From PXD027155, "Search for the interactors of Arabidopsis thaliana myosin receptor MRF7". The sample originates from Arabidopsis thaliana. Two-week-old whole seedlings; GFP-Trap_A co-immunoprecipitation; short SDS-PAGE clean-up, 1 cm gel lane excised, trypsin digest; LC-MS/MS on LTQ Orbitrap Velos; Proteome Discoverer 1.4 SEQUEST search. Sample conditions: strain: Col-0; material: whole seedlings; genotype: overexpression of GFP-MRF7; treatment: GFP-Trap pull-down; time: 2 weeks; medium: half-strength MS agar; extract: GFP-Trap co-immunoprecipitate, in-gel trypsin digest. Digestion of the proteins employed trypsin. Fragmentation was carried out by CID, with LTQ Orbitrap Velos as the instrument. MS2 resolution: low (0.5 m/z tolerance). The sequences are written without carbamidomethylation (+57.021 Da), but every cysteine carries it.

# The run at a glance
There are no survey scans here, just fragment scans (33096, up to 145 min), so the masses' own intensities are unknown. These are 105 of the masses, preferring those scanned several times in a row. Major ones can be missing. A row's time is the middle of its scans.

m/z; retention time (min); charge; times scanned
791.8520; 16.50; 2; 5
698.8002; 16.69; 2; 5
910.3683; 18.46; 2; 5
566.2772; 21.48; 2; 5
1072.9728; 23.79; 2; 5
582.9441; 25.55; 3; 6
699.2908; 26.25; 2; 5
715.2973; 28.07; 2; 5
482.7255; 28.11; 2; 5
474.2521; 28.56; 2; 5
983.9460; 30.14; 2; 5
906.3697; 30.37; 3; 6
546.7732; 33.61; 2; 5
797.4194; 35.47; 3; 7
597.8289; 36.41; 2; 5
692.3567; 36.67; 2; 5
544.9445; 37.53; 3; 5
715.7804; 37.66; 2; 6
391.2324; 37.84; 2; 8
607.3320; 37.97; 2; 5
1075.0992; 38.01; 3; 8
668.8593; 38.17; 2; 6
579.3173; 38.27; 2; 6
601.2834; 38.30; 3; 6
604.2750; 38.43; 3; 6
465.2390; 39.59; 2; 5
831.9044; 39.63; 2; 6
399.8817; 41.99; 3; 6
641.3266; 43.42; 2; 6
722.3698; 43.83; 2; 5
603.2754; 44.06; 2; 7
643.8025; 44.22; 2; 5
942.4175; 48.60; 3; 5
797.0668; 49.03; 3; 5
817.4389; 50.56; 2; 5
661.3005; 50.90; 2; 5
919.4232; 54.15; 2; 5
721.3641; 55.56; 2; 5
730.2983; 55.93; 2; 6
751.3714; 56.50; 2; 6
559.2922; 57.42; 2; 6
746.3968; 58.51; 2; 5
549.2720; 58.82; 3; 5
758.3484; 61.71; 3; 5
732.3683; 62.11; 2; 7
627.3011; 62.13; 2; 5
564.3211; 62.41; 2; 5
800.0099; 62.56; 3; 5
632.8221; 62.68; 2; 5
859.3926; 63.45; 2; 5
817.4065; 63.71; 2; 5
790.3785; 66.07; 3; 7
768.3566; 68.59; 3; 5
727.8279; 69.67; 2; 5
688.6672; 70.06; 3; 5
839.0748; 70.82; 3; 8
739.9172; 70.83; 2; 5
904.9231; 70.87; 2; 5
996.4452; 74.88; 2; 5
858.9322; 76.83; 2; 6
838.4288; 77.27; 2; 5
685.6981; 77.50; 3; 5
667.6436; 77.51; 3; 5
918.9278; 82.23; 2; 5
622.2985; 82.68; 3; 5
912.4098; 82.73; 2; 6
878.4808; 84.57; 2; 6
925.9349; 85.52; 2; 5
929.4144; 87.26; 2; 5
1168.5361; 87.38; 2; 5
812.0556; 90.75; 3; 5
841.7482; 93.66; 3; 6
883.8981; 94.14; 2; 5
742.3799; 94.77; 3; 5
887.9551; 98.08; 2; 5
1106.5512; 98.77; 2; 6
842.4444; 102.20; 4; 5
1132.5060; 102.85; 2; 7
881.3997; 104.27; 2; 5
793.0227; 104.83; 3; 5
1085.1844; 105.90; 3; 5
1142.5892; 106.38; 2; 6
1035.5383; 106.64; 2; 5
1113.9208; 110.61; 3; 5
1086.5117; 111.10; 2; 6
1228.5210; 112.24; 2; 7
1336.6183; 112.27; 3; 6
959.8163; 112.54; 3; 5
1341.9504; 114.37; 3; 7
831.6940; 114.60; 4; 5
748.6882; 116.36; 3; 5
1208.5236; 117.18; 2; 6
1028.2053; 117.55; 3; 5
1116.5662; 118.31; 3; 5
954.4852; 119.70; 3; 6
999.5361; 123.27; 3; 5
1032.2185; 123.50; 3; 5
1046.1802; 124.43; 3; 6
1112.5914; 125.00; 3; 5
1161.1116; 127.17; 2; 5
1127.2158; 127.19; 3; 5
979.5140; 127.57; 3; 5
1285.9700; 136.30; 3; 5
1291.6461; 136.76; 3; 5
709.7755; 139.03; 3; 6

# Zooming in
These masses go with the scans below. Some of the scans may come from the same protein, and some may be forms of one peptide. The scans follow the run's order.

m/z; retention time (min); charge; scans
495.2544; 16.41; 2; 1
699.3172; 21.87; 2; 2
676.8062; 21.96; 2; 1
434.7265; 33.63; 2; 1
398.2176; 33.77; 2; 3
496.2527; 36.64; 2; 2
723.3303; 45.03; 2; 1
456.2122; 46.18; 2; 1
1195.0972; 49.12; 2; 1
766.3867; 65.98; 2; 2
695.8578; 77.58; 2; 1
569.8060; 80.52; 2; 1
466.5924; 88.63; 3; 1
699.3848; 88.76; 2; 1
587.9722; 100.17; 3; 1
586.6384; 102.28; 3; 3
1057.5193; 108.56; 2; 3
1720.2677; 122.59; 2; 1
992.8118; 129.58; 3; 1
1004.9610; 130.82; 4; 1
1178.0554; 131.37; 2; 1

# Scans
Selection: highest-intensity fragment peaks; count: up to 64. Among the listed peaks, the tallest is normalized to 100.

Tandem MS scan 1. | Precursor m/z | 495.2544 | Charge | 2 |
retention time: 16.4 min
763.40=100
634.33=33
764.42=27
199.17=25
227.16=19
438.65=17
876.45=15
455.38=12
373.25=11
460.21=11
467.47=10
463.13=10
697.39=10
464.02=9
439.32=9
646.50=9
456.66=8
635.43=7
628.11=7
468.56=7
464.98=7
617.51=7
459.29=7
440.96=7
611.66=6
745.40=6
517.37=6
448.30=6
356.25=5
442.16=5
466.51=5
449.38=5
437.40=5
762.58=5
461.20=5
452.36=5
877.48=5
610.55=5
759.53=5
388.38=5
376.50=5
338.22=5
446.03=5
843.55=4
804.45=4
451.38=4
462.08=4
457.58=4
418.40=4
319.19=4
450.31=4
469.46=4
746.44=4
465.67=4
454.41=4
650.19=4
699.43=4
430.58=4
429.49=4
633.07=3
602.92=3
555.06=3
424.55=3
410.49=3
Fragment annotation: [(763.40, "y6"), (634.33, "y5"), (764.42, "y6 iso1"), (199.17, "a2"), (227.16, "b2"), (438.65, "y7(2+)"), (876.45, "y7"), (373.25, "y3"), (697.39, "b6-17"), (635.43, "y5 iso1"), (745.40, "y6-18"), (877.48, "y7 iso1"), (338.22, "b3-18"), (843.55, "b7")]
Rank 1: ILEM(+15.99)NPEK
Probability correct: 98%
From: Fe-S cluster assembly factor HCF101, chloroplastic (HCF101, Q6STH5)

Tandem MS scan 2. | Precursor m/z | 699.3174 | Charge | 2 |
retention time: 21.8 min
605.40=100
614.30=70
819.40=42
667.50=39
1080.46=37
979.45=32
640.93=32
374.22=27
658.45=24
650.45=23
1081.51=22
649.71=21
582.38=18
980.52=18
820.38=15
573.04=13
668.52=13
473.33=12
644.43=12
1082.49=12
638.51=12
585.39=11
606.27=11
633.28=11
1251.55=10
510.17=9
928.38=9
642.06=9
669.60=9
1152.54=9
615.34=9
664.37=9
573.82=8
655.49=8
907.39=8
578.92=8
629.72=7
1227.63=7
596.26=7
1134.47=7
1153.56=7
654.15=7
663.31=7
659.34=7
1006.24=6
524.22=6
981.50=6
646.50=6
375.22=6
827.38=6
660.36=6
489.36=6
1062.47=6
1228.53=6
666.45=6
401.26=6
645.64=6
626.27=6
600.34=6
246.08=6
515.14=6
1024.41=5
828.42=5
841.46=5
Fragment annotation: [(605.40, "y11-18(2+)"), (614.30, "y11(2+)"), (819.40, "y8"), (1080.46, "y10"), (979.45, "y9"), (640.93, "y12-18(2+)"), (374.22, "y4"), (1081.51, "y10 iso1"), (649.71, "y12(2+)"), (980.52, "y9 iso1"), (820.38, "y8 iso1"), (473.33, "y5"), (633.28, "y6"), (1251.55, "b12"), (1152.54, "b11"), (907.39, "b8-18"), (1227.63, "y11"), (1134.47, "b11-18"), (1153.56, "b11 iso1"), (375.22, "y4 iso1"), (1062.47, "y10-18"), (1228.53, "y11 iso1"), (246.08, "y2"), (1024.41, "b9")]
Rank 1: VAM(+15.99)TCEGCVGAVK
Probability correct: 99%
From: Copper transport protein ATX1 (ATX1, Q94BT9)

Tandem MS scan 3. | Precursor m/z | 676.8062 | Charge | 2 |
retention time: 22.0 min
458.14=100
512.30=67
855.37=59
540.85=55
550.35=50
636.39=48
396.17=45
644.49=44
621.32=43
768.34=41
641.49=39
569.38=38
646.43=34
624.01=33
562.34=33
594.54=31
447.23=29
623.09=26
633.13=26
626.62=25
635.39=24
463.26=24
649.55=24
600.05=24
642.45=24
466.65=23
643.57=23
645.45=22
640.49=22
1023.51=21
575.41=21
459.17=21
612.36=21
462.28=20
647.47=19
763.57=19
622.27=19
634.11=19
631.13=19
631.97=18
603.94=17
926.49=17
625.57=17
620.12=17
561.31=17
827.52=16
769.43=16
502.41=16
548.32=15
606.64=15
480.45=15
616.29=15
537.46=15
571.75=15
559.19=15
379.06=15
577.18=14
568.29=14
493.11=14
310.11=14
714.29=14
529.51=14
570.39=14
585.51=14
Fragment annotation: [(512.30, "y11(2+)"), (855.37, "y9"), (540.85, "y12(2+)"), (550.35, "y6"), (621.32, "y7"), (768.34, "y8"), (569.38, "y13(2+)"), (1023.51, "y11"), (622.27, "y7 iso1"), (926.49, "y10"), (769.43, "y8 iso1"), (379.06, "y3"), (568.29, "b7-17"), (493.11, "y5"), (714.29, "b8-18")]
Rank 1: TNGGPASM(+15.99)AGGGGFR
Probability correct: 99%
From: GAG1At protein (AN1_LOCUS1733, A0A654EFE4)

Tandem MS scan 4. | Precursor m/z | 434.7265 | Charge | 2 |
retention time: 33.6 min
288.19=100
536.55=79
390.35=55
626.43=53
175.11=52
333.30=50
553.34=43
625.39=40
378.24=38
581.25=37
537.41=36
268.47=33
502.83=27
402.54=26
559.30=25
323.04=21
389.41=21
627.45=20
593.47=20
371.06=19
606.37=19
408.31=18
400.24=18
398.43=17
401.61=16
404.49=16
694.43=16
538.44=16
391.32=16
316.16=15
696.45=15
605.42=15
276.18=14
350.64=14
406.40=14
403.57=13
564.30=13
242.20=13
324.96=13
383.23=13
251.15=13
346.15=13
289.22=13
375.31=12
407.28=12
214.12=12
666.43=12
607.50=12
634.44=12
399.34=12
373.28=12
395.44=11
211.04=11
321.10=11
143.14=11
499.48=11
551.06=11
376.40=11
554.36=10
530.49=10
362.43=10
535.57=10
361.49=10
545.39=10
Fragment annotation: [(288.19, "b3"), (536.55, "b5"), (175.11, "b2"), (333.30, "y3"), (581.25, "y5"), (537.41, "b5 iso1"), (389.41, "b4"), (593.47, "b6"), (694.43, "y6"), (276.18, "y2")]
Rank 1: SSITFGEK
Probability correct: 98%
From: F21J9.30 (Q9FYK1)

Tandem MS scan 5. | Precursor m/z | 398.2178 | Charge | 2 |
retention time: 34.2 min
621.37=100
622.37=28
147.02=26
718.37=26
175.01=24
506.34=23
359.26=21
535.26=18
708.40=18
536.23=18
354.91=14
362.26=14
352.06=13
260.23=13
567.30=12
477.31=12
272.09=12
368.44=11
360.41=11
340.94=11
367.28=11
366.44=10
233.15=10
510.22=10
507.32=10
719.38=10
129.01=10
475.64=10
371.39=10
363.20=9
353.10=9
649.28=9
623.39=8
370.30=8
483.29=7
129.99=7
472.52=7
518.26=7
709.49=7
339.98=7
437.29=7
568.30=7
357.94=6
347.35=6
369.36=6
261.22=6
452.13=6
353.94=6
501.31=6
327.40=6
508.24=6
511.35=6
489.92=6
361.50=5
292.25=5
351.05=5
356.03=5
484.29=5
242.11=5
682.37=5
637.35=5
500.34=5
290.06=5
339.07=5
Fragment annotation: [(621.37, "y5"), (622.37, "y5 iso1"), (147.02, "y1 or a2"), (175.01, "b2"), (506.34, "y4"), (359.26, "y3"), (708.40, "y6"), (354.91, "y6(2+)"), (260.23, "y2"), (272.09, "b3-18"), (507.32, "y4 iso1"), (129.01, "y1-18"), (649.28, "b6"), (518.26, "b5-18"), (709.49, "y6 iso1"), (437.29, "b4"), (242.11, "y2-18"), (290.06, "b3")]
Rank 1: SSDFVIK
Probability correct: 99%
From: Cytochrome B5 isoform D (CYTB5-D, Q9ZWT2)

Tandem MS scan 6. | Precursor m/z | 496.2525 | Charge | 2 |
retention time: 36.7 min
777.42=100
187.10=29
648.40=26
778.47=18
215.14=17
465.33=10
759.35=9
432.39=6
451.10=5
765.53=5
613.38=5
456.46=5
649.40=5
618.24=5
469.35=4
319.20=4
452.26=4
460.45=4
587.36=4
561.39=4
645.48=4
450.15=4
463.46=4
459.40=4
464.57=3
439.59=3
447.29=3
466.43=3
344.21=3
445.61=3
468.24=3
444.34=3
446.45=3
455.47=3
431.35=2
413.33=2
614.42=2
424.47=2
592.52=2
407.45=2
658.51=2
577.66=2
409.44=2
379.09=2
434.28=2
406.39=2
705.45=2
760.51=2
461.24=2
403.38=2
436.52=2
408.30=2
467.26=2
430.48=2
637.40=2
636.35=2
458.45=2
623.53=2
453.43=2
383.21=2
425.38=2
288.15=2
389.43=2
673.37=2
Fragment annotation: [(777.42, "y7"), (187.10, "a2"), (648.40, "y6"), (778.47, "y7 iso1"), (215.14, "b2"), (759.35, "y7-18"), (432.39, "y4"), (649.40, "y6 iso1"), (319.20, "y3"), (561.39, "y5"), (344.21, "b3"), (431.35, "b4"), (413.33, "b4-18"), (760.51, "y7-18 iso1"), (673.37, "b6")]
Rank 1: TLESELGDK
Probability correct: 99%
From: Glutathione S-transferase U19 (GSTU19, Q9ZRW8) (or a close relative)

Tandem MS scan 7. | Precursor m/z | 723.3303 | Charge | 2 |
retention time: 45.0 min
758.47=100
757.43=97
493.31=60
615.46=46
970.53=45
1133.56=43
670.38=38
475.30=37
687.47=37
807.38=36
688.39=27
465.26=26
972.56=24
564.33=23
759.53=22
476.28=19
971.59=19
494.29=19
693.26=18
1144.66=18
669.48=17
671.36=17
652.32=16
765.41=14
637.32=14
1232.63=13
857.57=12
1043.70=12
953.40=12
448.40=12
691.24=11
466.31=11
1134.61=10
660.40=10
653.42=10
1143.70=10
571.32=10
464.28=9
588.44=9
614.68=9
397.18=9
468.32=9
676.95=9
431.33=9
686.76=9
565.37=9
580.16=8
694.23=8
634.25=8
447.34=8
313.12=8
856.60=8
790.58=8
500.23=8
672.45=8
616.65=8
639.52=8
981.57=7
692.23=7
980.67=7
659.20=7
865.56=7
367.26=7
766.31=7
Fragment annotation: [(493.31, "y4"), (970.53, "y8"), (1133.56, "y9"), (475.30, "y4-18"), (807.38, "y7"), (564.33, "y5"), (971.59, "y8 iso1"), (494.29, "y4 iso1"), (693.26, "y6"), (1232.63, "y10"), (953.40, "b8 or y8-17"), (448.40, "a4"), (1134.61, "y9 iso1"), (565.37, "y5 iso1"), (694.23, "y6 iso1"), (313.12, "b3"), (639.52, "b5"), (865.56, "b7-17")]
Rank 1: VNVYYNEASCGR(+14.02)
Probability correct: 85%
From: Tubulin beta-8 chain (TUBB8, P29516) (or a close relative)

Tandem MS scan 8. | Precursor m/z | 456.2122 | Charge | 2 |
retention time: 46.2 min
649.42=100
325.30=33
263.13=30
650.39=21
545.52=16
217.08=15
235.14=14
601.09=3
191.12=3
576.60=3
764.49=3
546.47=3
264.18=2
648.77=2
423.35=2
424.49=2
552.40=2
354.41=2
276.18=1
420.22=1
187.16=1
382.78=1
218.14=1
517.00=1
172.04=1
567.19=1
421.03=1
Fragment annotation: [(649.42, "y6"), (325.30, "y6(2+)"), (263.13, "b2"), (650.39, "b6"), (235.14, "a2"), (764.49, "y7")]
Rank 1: M(+15.99)DTKGTDK
Probability correct: 99%
From: Uncharacterized protein (AXX17_At1g39630, A0A178W1U7)

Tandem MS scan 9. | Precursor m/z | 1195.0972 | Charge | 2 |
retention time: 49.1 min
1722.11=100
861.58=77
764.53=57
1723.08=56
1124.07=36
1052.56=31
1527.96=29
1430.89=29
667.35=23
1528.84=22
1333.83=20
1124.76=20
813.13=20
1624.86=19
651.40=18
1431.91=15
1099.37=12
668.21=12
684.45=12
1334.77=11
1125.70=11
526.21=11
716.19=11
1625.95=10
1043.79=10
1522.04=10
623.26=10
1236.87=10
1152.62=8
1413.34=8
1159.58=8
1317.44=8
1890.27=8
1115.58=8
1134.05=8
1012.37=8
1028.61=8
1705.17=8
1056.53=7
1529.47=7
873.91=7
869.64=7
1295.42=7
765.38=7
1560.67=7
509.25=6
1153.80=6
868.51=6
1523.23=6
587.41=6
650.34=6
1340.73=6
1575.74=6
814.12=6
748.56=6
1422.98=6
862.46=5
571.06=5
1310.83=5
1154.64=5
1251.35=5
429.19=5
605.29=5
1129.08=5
Fragment annotation: [(1722.11, "y18"), (861.58, "y18(2+)"), (764.53, "y16(2+)"), (1723.08, "y18 iso1"), (1124.07, "y23(2+)"), (1052.56, "y11"), (1527.96, "y16"), (1430.89, "y15"), (667.35, "y7-17 or y14(2+)"), (1528.84, "y16 iso1"), (1333.83, "y14"), (813.13, "y17(2+)"), (1624.86, "y17"), (651.40, "b7-17"), (1431.91, "y15 iso1"), (684.45, "y7"), (1334.77, "y14 iso1"), (716.19, "y15(2+)"), (1625.95, "y17 iso1"), (1522.04, "b16"), (1236.87, "y13"), (1159.58, "y24(2+)"), (1028.61, "a11"), (1056.53, "b11"), (868.51, "y9"), (1523.23, "b16 iso1"), (587.41, "y6"), (650.34, "b7-18"), (748.56, "b8-17")]
Rank 1: AAPQDNAPPPPPPSPSPSPSPQGAK
Probability correct: 99%
From: Dicarboxylate transporter 2.1, chloroplastic (DIT2-1, Q9FMF7)

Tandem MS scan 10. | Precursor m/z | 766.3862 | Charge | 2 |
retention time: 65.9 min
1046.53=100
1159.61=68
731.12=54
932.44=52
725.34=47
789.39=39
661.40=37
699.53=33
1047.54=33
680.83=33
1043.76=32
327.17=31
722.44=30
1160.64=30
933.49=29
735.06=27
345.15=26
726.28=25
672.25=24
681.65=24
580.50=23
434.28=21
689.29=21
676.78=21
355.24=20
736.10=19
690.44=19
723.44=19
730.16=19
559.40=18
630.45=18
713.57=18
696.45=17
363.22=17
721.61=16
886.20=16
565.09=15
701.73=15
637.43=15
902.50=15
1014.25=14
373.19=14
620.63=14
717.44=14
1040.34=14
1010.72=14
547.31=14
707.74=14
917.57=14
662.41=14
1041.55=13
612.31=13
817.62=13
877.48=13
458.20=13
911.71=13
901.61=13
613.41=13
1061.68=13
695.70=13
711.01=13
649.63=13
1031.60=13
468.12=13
Fragment annotation: [(1046.53, "y9"), (1159.61, "y10"), (932.44, "y8"), (725.34, "b7-18"), (789.39, "y7"), (661.40, "y6"), (1047.54, "y9 iso1"), (1160.64, "y10 iso1"), (933.49, "y8 iso1"), (345.15, "a4 or y3-18"), (726.28, "b7-18 iso1"), (580.50, "y10(2+)"), (434.28, "y4"), (355.24, "b4-18"), (363.22, "y3"), (373.19, "b4"), (547.31, "y5"), (662.41, "y6 iso1")]
Rank 1: ESGVINE(+14.02)QNLAESK
Probability correct: 45%
Alternative assignments: ESGVINE(+14.02)QNIAESK (45%)
The I/L forms fit the peaks equally well.
From: ATP synthase subunit beta, chloroplastic (atpB, P19366)

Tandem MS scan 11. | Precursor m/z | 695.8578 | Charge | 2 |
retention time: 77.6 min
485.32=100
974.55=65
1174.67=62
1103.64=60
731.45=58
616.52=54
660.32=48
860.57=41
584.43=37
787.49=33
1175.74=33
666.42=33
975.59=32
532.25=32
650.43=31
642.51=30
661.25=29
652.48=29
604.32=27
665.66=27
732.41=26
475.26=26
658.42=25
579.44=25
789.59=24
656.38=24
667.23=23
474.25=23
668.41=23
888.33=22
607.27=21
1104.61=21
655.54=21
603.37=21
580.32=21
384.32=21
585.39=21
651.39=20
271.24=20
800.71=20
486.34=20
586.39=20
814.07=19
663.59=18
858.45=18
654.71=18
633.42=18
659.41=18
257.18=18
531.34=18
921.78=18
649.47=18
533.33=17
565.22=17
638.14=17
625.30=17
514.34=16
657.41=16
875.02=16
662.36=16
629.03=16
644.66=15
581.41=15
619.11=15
Fragment annotation: [(485.32, "b5-18"), (974.55, "b9"), (1103.64, "b10"), (731.45, "b7"), (616.52, "b6"), (660.32, "y5"), (975.59, "y8"), (732.41, "b7 iso1"), (475.26, "a5"), (603.37, "y4"), (271.24, "y2-17")]
Rank 1: KSAESLDGWEIR
Probability correct: 90%
From: Protein HIGH CHLOROPHYLL FLUORESCENCE PHENOTYPE 173, chloroplastic (HCF173, Q8W4D6)

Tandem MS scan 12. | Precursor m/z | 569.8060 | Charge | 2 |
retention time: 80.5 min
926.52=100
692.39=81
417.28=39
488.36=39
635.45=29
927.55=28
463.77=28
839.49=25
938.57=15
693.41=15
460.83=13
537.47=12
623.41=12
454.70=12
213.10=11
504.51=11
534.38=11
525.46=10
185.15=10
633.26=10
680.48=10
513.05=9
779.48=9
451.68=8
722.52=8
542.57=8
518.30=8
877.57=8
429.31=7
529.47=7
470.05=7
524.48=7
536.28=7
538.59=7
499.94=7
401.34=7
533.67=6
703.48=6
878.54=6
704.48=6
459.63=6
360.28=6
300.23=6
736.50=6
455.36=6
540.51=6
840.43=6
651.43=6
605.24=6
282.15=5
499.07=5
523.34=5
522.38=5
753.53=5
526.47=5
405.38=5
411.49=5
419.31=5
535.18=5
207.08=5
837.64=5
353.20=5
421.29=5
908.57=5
Fragment annotation: [(926.52, "y9"), (692.39, "y7"), (417.28, "y4"), (488.36, "y5"), (635.45, "y6"), (927.55, "y9 iso1"), (463.77, "y9(2+)"), (839.49, "y8"), (693.41, "y7 iso1"), (623.41, "a6"), (213.10, "b2"), (504.51, "y10-18(2+) or b5"), (185.15, "a2"), (779.48, "b8"), (722.52, "b7"), (429.31, "b4-18"), (360.28, "y3"), (300.23, "b3"), (840.43, "y8 iso1"), (651.43, "b6"), (282.15, "b3-18"), (419.31, "a4"), (908.57, "y9-18")]
Rank 1: LVSFGFAGQGR
Probability correct: 99%
From: Fe-S cluster assembly factor HCF101, chloroplastic (HCF101, Q6STH5)

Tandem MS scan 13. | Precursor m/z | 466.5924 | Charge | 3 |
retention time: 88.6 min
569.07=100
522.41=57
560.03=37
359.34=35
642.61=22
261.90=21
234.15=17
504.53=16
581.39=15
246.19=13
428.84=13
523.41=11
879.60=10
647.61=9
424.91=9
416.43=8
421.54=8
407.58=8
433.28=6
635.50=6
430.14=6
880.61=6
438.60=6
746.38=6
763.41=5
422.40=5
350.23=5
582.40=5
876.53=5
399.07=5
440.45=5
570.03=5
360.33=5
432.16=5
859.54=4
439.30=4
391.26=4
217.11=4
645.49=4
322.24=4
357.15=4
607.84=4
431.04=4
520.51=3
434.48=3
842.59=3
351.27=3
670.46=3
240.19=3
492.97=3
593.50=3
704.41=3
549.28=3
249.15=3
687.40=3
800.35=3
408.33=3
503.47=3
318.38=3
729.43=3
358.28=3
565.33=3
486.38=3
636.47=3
Fragment annotation: [(569.07, "y9(2+)"), (522.41, "y4"), (560.03, "y9-18(2+)"), (359.34, "y3"), (642.61, "y10(2+)"), (261.90, "y4(2+)"), (234.15, "a2"), (504.53, "y8(2+)"), (246.19, "y2"), (428.84, "y10(3+)"), (523.41, "y4 iso1"), (879.60, "y7"), (635.50, "y5"), (880.61, "y7 iso1"), (763.41, "b6"), (876.53, "b7"), (440.45, "y7(2+)"), (360.33, "y3 iso1"), (391.26, "b3"), (318.38, "y5(2+)"), (636.47, "y5 iso1")]
Rank 1: NFEKPFLYLAR
Probability correct: 99%
From: hypothetical protein (AT9943_LOCUS19623, A0A7G2FBV7) (or a close relative)

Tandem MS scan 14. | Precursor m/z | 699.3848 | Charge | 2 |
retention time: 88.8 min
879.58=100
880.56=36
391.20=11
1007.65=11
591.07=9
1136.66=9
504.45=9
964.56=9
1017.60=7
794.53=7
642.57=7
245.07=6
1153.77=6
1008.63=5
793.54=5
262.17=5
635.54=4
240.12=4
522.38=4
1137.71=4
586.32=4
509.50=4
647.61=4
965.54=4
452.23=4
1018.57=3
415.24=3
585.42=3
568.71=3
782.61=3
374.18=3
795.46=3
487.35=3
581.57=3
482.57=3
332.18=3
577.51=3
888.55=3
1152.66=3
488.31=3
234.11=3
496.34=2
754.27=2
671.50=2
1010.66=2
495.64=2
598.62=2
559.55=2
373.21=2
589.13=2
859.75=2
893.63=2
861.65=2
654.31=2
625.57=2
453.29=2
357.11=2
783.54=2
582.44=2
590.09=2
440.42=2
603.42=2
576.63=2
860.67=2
The same neutral mass as scan 13, in a different charge state and at about the same time. Shared peaks include scan 13's b3, y4, y5, y7 and y8(2+).
Fragment annotation: [(879.58, "y7"), (880.56, "y7 iso1"), (391.20, "b3"), (1007.65, "y8"), (1136.66, "y9"), (504.45, "y8(2+)"), (245.07, "b2-17"), (1008.63, "y8 iso1"), (262.17, "b2"), (635.54, "y5"), (522.38, "y4"), (1137.71, "y9 iso1"), (782.61, "y6"), (374.18, "b3-17"), (1152.66, "b9"), (234.11, "a2"), (373.21, "b3-18"), (783.54, "y6 iso1")]
Rank 1: NFEKPFLYLAR
Probability correct: 99%
From: hypothetical protein (AT9943_LOCUS19623, A0A7G2FBV7) (or a close relative)

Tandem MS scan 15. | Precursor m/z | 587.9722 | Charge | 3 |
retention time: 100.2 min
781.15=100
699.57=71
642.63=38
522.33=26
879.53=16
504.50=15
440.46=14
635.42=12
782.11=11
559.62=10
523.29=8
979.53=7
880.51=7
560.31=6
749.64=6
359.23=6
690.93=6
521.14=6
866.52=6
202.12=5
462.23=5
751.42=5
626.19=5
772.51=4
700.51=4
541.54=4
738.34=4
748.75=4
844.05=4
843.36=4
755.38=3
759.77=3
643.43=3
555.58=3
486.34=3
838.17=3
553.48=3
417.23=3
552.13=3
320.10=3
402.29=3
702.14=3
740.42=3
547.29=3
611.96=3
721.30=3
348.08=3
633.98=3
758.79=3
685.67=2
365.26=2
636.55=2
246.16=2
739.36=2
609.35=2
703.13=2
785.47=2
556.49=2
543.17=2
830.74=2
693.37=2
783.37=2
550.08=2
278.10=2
Against scan 13, this peptide measures about 364.14 Da heavier. Shared peaks include scan 13's y2, y3, y4, y5, y7, y7(2+), y8(2+) and y10(2+). Moved by the same mass: scan 13's b3 to 755.38 (b6 here).
Fragment annotation: [(781.15, "y12(2+)"), (699.57, "y11(2+)"), (642.63, "y10(2+)"), (522.33, "y4"), (879.53, "y7"), (504.50, "y8(2+)"), (440.46, "y7(2+)"), (635.42, "y5"), (523.29, "y4 iso1"), (880.51, "y7 iso1"), (359.23, "y3"), (202.12, "b2"), (626.19, "b5"), (738.34, "b6-17"), (755.38, "b6"), (365.26, "b3"), (636.55, "y5 iso1"), (246.16, "y2")]
Rank 1: SNYNFEKPFLYLAR
Probability correct: 99%
From: hypothetical protein (AT9943_LOCUS19623, A0A7G2FBV7) (or a close relative)

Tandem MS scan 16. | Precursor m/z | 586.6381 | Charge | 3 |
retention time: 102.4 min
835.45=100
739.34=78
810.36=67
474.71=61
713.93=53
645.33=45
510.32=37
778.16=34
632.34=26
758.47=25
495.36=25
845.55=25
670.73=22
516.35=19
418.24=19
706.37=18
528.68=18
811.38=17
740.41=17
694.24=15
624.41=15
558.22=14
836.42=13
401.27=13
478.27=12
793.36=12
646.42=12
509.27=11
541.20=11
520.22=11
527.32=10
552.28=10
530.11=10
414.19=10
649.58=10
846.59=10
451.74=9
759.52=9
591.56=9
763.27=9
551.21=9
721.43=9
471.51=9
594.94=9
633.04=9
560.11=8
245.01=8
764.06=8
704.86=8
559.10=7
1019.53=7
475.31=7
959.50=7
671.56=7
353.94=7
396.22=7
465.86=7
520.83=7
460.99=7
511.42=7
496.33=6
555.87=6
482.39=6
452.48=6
Fragment annotation: [(835.45, "b7"), (418.24, "b7(2+)"), (706.37, "b6 or b12(2+)"), (836.42, "b7 iso1"), (520.22, "b4"), (721.43, "y6-17"), (633.04, "b11(2+)"), (475.31, "b8(2+)"), (353.94, "b6(2+)"), (396.22, "y7-18(2+)")]
Rank 1: FIKMDAENAPFFVTK
Probability correct: 90%
From: Thioredoxin domain-containing protein PLP3B (PLP3B, Q8LCV1)

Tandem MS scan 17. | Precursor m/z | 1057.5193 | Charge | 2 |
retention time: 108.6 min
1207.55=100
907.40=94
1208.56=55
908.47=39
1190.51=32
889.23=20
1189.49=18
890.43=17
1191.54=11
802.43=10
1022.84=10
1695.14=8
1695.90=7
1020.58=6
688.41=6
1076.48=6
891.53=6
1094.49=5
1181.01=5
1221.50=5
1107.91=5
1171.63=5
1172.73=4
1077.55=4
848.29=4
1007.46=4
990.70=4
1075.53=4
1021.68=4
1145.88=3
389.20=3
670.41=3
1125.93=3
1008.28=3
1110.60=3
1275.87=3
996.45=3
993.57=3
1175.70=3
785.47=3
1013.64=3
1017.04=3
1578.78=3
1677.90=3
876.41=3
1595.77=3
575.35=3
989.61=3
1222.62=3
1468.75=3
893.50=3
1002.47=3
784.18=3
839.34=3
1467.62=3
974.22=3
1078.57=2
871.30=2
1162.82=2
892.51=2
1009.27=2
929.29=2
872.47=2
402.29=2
Fragment annotation: [(1207.55, "y11"), (907.40, "b7"), (1208.56, "y11 iso1"), (908.47, "b7 iso1"), (1190.51, "y11-17"), (889.23, "b7-18"), (1189.49, "y11-18"), (1191.54, "y11-17 iso1"), (1020.58, "b8"), (1076.48, "y10-18"), (1094.49, "y10"), (1007.46, "y9"), (1021.68, "b8 iso1"), (389.20, "y3"), (1008.28, "y9 iso1"), (1222.62, "b10"), (1002.47, "b8-18")]
Rank 1: MLQ(+0.98)CIFLISDSGEVMLEK
Probability correct: 40%
Alternative assignments: MLQ(+0.98)CIFLLSDSGEVMLEK (40%)
The I/L forms fit the peaks equally well.
From: AP-3 complex subunit mu (AP3M, F4I562)

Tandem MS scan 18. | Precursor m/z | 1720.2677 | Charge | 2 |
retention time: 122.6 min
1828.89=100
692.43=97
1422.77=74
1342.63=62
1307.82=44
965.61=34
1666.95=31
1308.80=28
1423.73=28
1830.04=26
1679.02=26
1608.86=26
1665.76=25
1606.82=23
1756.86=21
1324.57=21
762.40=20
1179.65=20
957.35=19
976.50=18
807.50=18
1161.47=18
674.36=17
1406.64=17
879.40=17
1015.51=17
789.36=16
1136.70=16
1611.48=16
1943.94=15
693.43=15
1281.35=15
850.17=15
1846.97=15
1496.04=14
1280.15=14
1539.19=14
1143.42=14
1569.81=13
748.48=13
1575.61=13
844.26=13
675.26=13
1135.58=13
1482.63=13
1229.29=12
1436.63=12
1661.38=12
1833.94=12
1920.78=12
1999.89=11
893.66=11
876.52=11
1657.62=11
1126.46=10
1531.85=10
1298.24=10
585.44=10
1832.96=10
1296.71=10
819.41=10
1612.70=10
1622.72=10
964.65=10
Fragment annotation: [(1828.89, "y17"), (692.43, "y6"), (1422.77, "y14"), (1342.63, "b12"), (1307.82, "y13"), (965.61, "y9"), (1666.95, "y16 iso1"), (1308.80, "y13 iso1"), (1423.73, "y14 iso1"), (1830.04, "y17 iso1"), (1608.86, "y15"), (1665.76, "y16"), (1756.86, "b16-18"), (1324.57, "b12-18"), (762.40, "b7-17"), (1179.65, "b11"), (976.50, "b9-17"), (807.50, "y7"), (1943.94, "y18"), (693.43, "y6 iso1"), (1135.58, "y11"), (1999.89, "b18-18")]
Rank 1: SENTPSYLTGEYPGDYGWDTAGLSADPETFAK
Probability correct: 90%
From: Chlorophyll a-b binding protein 2.2, chloroplastic (LHCB2.2, Q9S7J7) (or a close relative)

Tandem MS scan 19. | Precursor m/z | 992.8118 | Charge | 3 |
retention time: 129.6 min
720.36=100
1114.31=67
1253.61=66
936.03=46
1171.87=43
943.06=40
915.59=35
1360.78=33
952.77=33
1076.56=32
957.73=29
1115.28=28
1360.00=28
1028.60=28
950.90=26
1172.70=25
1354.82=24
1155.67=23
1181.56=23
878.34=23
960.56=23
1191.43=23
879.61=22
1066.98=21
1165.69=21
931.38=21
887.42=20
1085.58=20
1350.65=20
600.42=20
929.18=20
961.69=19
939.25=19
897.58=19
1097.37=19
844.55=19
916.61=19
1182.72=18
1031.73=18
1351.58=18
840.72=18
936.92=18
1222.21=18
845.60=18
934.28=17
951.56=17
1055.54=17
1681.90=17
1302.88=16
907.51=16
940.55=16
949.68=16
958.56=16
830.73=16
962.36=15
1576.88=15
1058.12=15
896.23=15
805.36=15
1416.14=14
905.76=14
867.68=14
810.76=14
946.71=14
Fragment annotation: [(915.59, "y8"), (1076.56, "b11"), (1028.60, "y9"), (950.90, "y18(2+)"), (1066.98, "b22(2+)"), (1165.69, "y23(2+)"), (1085.58, "y10"), (600.42, "y5"), (897.58, "y8-18"), (844.55, "y7"), (916.61, "y8 iso1"), (1031.73, "b21(2+)"), (1222.21, "y24(2+)"), (1681.90, "b17"), (1058.12, "b22-18(2+)"), (805.36, "b8"), (1416.14, "b28(2+)"), (946.71, "b19(2+)")]
Rank 1: ASPDYLTGSLAGDNGFDPLGLAEDPENLK
Probability correct: 90%
From: Chlorophyll a-b binding protein 4, chloroplastic (LHCA4, P27521)

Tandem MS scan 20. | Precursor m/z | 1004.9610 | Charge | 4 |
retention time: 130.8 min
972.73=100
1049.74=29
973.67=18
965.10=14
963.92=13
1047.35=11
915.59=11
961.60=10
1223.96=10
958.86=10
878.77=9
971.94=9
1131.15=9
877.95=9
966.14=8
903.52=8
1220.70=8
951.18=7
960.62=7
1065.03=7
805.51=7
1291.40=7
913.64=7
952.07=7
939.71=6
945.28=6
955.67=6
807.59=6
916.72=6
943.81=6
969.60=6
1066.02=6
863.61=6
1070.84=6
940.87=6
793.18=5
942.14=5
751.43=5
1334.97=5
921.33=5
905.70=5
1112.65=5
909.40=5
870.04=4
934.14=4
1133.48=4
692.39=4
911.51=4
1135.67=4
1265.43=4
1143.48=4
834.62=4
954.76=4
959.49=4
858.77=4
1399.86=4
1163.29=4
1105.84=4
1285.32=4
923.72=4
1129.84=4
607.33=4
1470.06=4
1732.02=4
Fragment annotation: [(972.73, "y18(2+)"), (1049.74, "y20(2+)"), (965.10, "y9"), (1223.96, "y23(2+)"), (878.77, "b16(2+)"), (1131.15, "y21(2+)"), (877.95, "y8"), (966.14, "y9 iso1"), (1470.06, "b27(2+)")]
Rank 1: YLGPFSENTPSYLTGEYPGDYGWDTAGLSADPETFAK
Probability correct: 90%
From: Chlorophyll a-b binding protein 2.2, chloroplastic (LHCB2.2, Q9S7J7) (or a close relative)

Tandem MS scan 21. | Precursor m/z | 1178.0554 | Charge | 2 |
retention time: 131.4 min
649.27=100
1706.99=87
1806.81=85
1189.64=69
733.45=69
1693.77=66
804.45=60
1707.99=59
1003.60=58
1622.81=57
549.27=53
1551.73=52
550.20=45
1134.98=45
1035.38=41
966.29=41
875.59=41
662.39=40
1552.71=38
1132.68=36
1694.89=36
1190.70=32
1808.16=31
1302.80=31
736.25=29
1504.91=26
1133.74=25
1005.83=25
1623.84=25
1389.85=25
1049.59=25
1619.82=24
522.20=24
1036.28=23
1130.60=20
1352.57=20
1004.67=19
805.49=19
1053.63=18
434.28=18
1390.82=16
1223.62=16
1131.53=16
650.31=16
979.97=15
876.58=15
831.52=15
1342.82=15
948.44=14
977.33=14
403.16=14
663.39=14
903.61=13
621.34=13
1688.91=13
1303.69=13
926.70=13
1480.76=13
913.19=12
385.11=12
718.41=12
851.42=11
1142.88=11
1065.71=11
Fragment annotation: [(649.27, "b6"), (1706.99, "y17"), (1806.81, "b18"), (1189.64, "y12"), (733.45, "y7"), (1693.77, "b17"), (804.45, "y8"), (1707.99, "y17 iso1"), (1003.60, "y10"), (1622.81, "b16"), (549.27, "y5"), (1551.73, "b15"), (1035.38, "b10-18"), (966.29, "b9"), (875.59, "y9"), (662.39, "y6"), (1552.71, "b15 iso1"), (1132.68, "y11"), (1694.89, "b17 iso1"), (1190.70, "y12 iso1"), (1302.80, "y13"), (736.25, "b7"), (1504.91, "y15"), (1133.74, "y11 iso1"), (1005.83, "y20(2+)"), (1623.84, "b16 iso1"), (1389.85, "y14"), (1619.82, "y16"), (522.20, "a5"), (1352.57, "b13"), (1004.67, "y10 iso1"), (805.49, "y8 iso1"), (1053.63, "b10"), (434.28, "y4"), (1390.82, "y14 iso1"), (1223.62, "b12"), (650.31, "b6 iso1"), (876.58, "y9 iso1"), (948.44, "b9-18"), (977.33, "y19(2+)"), (403.16, "b4"), (663.39, "y6 iso1"), (903.61, "y18(2+)"), (621.34, "a6"), (1688.91, "y17-18"), (1303.69, "y13 iso1"), (1480.76, "b14"), (385.11, "b4-18"), (718.41, "b7-18"), (851.42, "b8")]
Rank 1: (-17.03)-QFSGFVSDDSIGEQAAALDSSLK
Probability correct: 99%
From: hypothetical protein (AXX17_At1g17890, A0A178W6J0)

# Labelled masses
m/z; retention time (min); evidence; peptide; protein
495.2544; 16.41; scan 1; ILEM(+15.99)NPEK; HCF101
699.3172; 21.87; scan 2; VAM(+15.99)TCEGCVGAVK; ATX1
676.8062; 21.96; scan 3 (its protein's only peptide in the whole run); TNGGPASM(+15.99)AGGGGFR; GAG1At protein (A0A654EFE4) (rests on one peptide)
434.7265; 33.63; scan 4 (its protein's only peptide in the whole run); SSITFGEK; F21J9.30 (Q9FYK1) (rests on one peptide)
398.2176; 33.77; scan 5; SSDFVIK; CYTB5-D
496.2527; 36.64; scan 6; TLESELGDK; GSTU19 (or a close relative)
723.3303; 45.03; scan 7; VNVYYNEASCGR(+14.02); TUBB8 (or a close relative)
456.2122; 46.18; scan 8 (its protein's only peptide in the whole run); M(+15.99)DTKGTDK; Uncharacterized protein (A0A178W1U7) (rests on one peptide)
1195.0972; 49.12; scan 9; AAPQDNAPPPPPPSPSPSPSPQGAK; DIT2-1
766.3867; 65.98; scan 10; ESGVINE(+14.02)QNLAESK (I or L uncertain); atpB
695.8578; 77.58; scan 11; KSAESLDGWEIR; HCF173
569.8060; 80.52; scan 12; LVSFGFAGQGR; HCF101
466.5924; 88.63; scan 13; NFEKPFLYLAR; hypothetical protein (A0A7G2FBV7) (or a close relative)
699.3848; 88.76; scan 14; NFEKPFLYLAR; hypothetical protein (A0A7G2FBV7) (or a close relative)
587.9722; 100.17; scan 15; SNYNFEKPFLYLAR; hypothetical protein (A0A7G2FBV7) (or a close relative)
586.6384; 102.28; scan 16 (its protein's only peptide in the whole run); FIKMDAENAPFFVTK; PLP3B (rests on one peptide)
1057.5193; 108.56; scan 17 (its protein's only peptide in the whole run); MLQ(+0.98)CIFLISDSGEVMLEK (I or L uncertain); AP3M (rests on one peptide)
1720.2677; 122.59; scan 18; SENTPSYLTGEYPGDYGWDTAGLSADPETFAK; LHCB2.2 (or a close relative)
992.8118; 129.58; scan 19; ASPDYLTGSLAGDNGFDPLGLAEDPENLK; LHCA4
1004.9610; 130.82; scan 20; YLGPFSENTPSYLTGEYPGDYGWDTAGLSADPETFAK; LHCB2.2 (or a close relative)
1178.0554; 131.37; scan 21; (-17.03)-QFSGFVSDDSIGEQAAALDSSLK; hypothetical protein (A0A178W6J0)

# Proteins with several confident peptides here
- Scans 1 and 12: 2 peptides of Fe-S cluster assembly factor HCF101, chloroplastic (HCF101, Q6STH5). These scans cover residues 230-237 and 250-260 of its 532 residues.
- Scans 13, 14 and 15: 2 peptides of hypothetical protein (AT9943_LOCUS19623, A0A7G2FBV7). These scans cover residues 555-568 of its 620 residues. Each could also come from a close relative.
- Scans 18 and 20: 2 peptides of Chlorophyll a-b binding protein 2.2, chloroplastic (LHCB2.2, Q9S7J7). These scans cover residues 57-93 of its 265 residues. Each could also come from a close relative.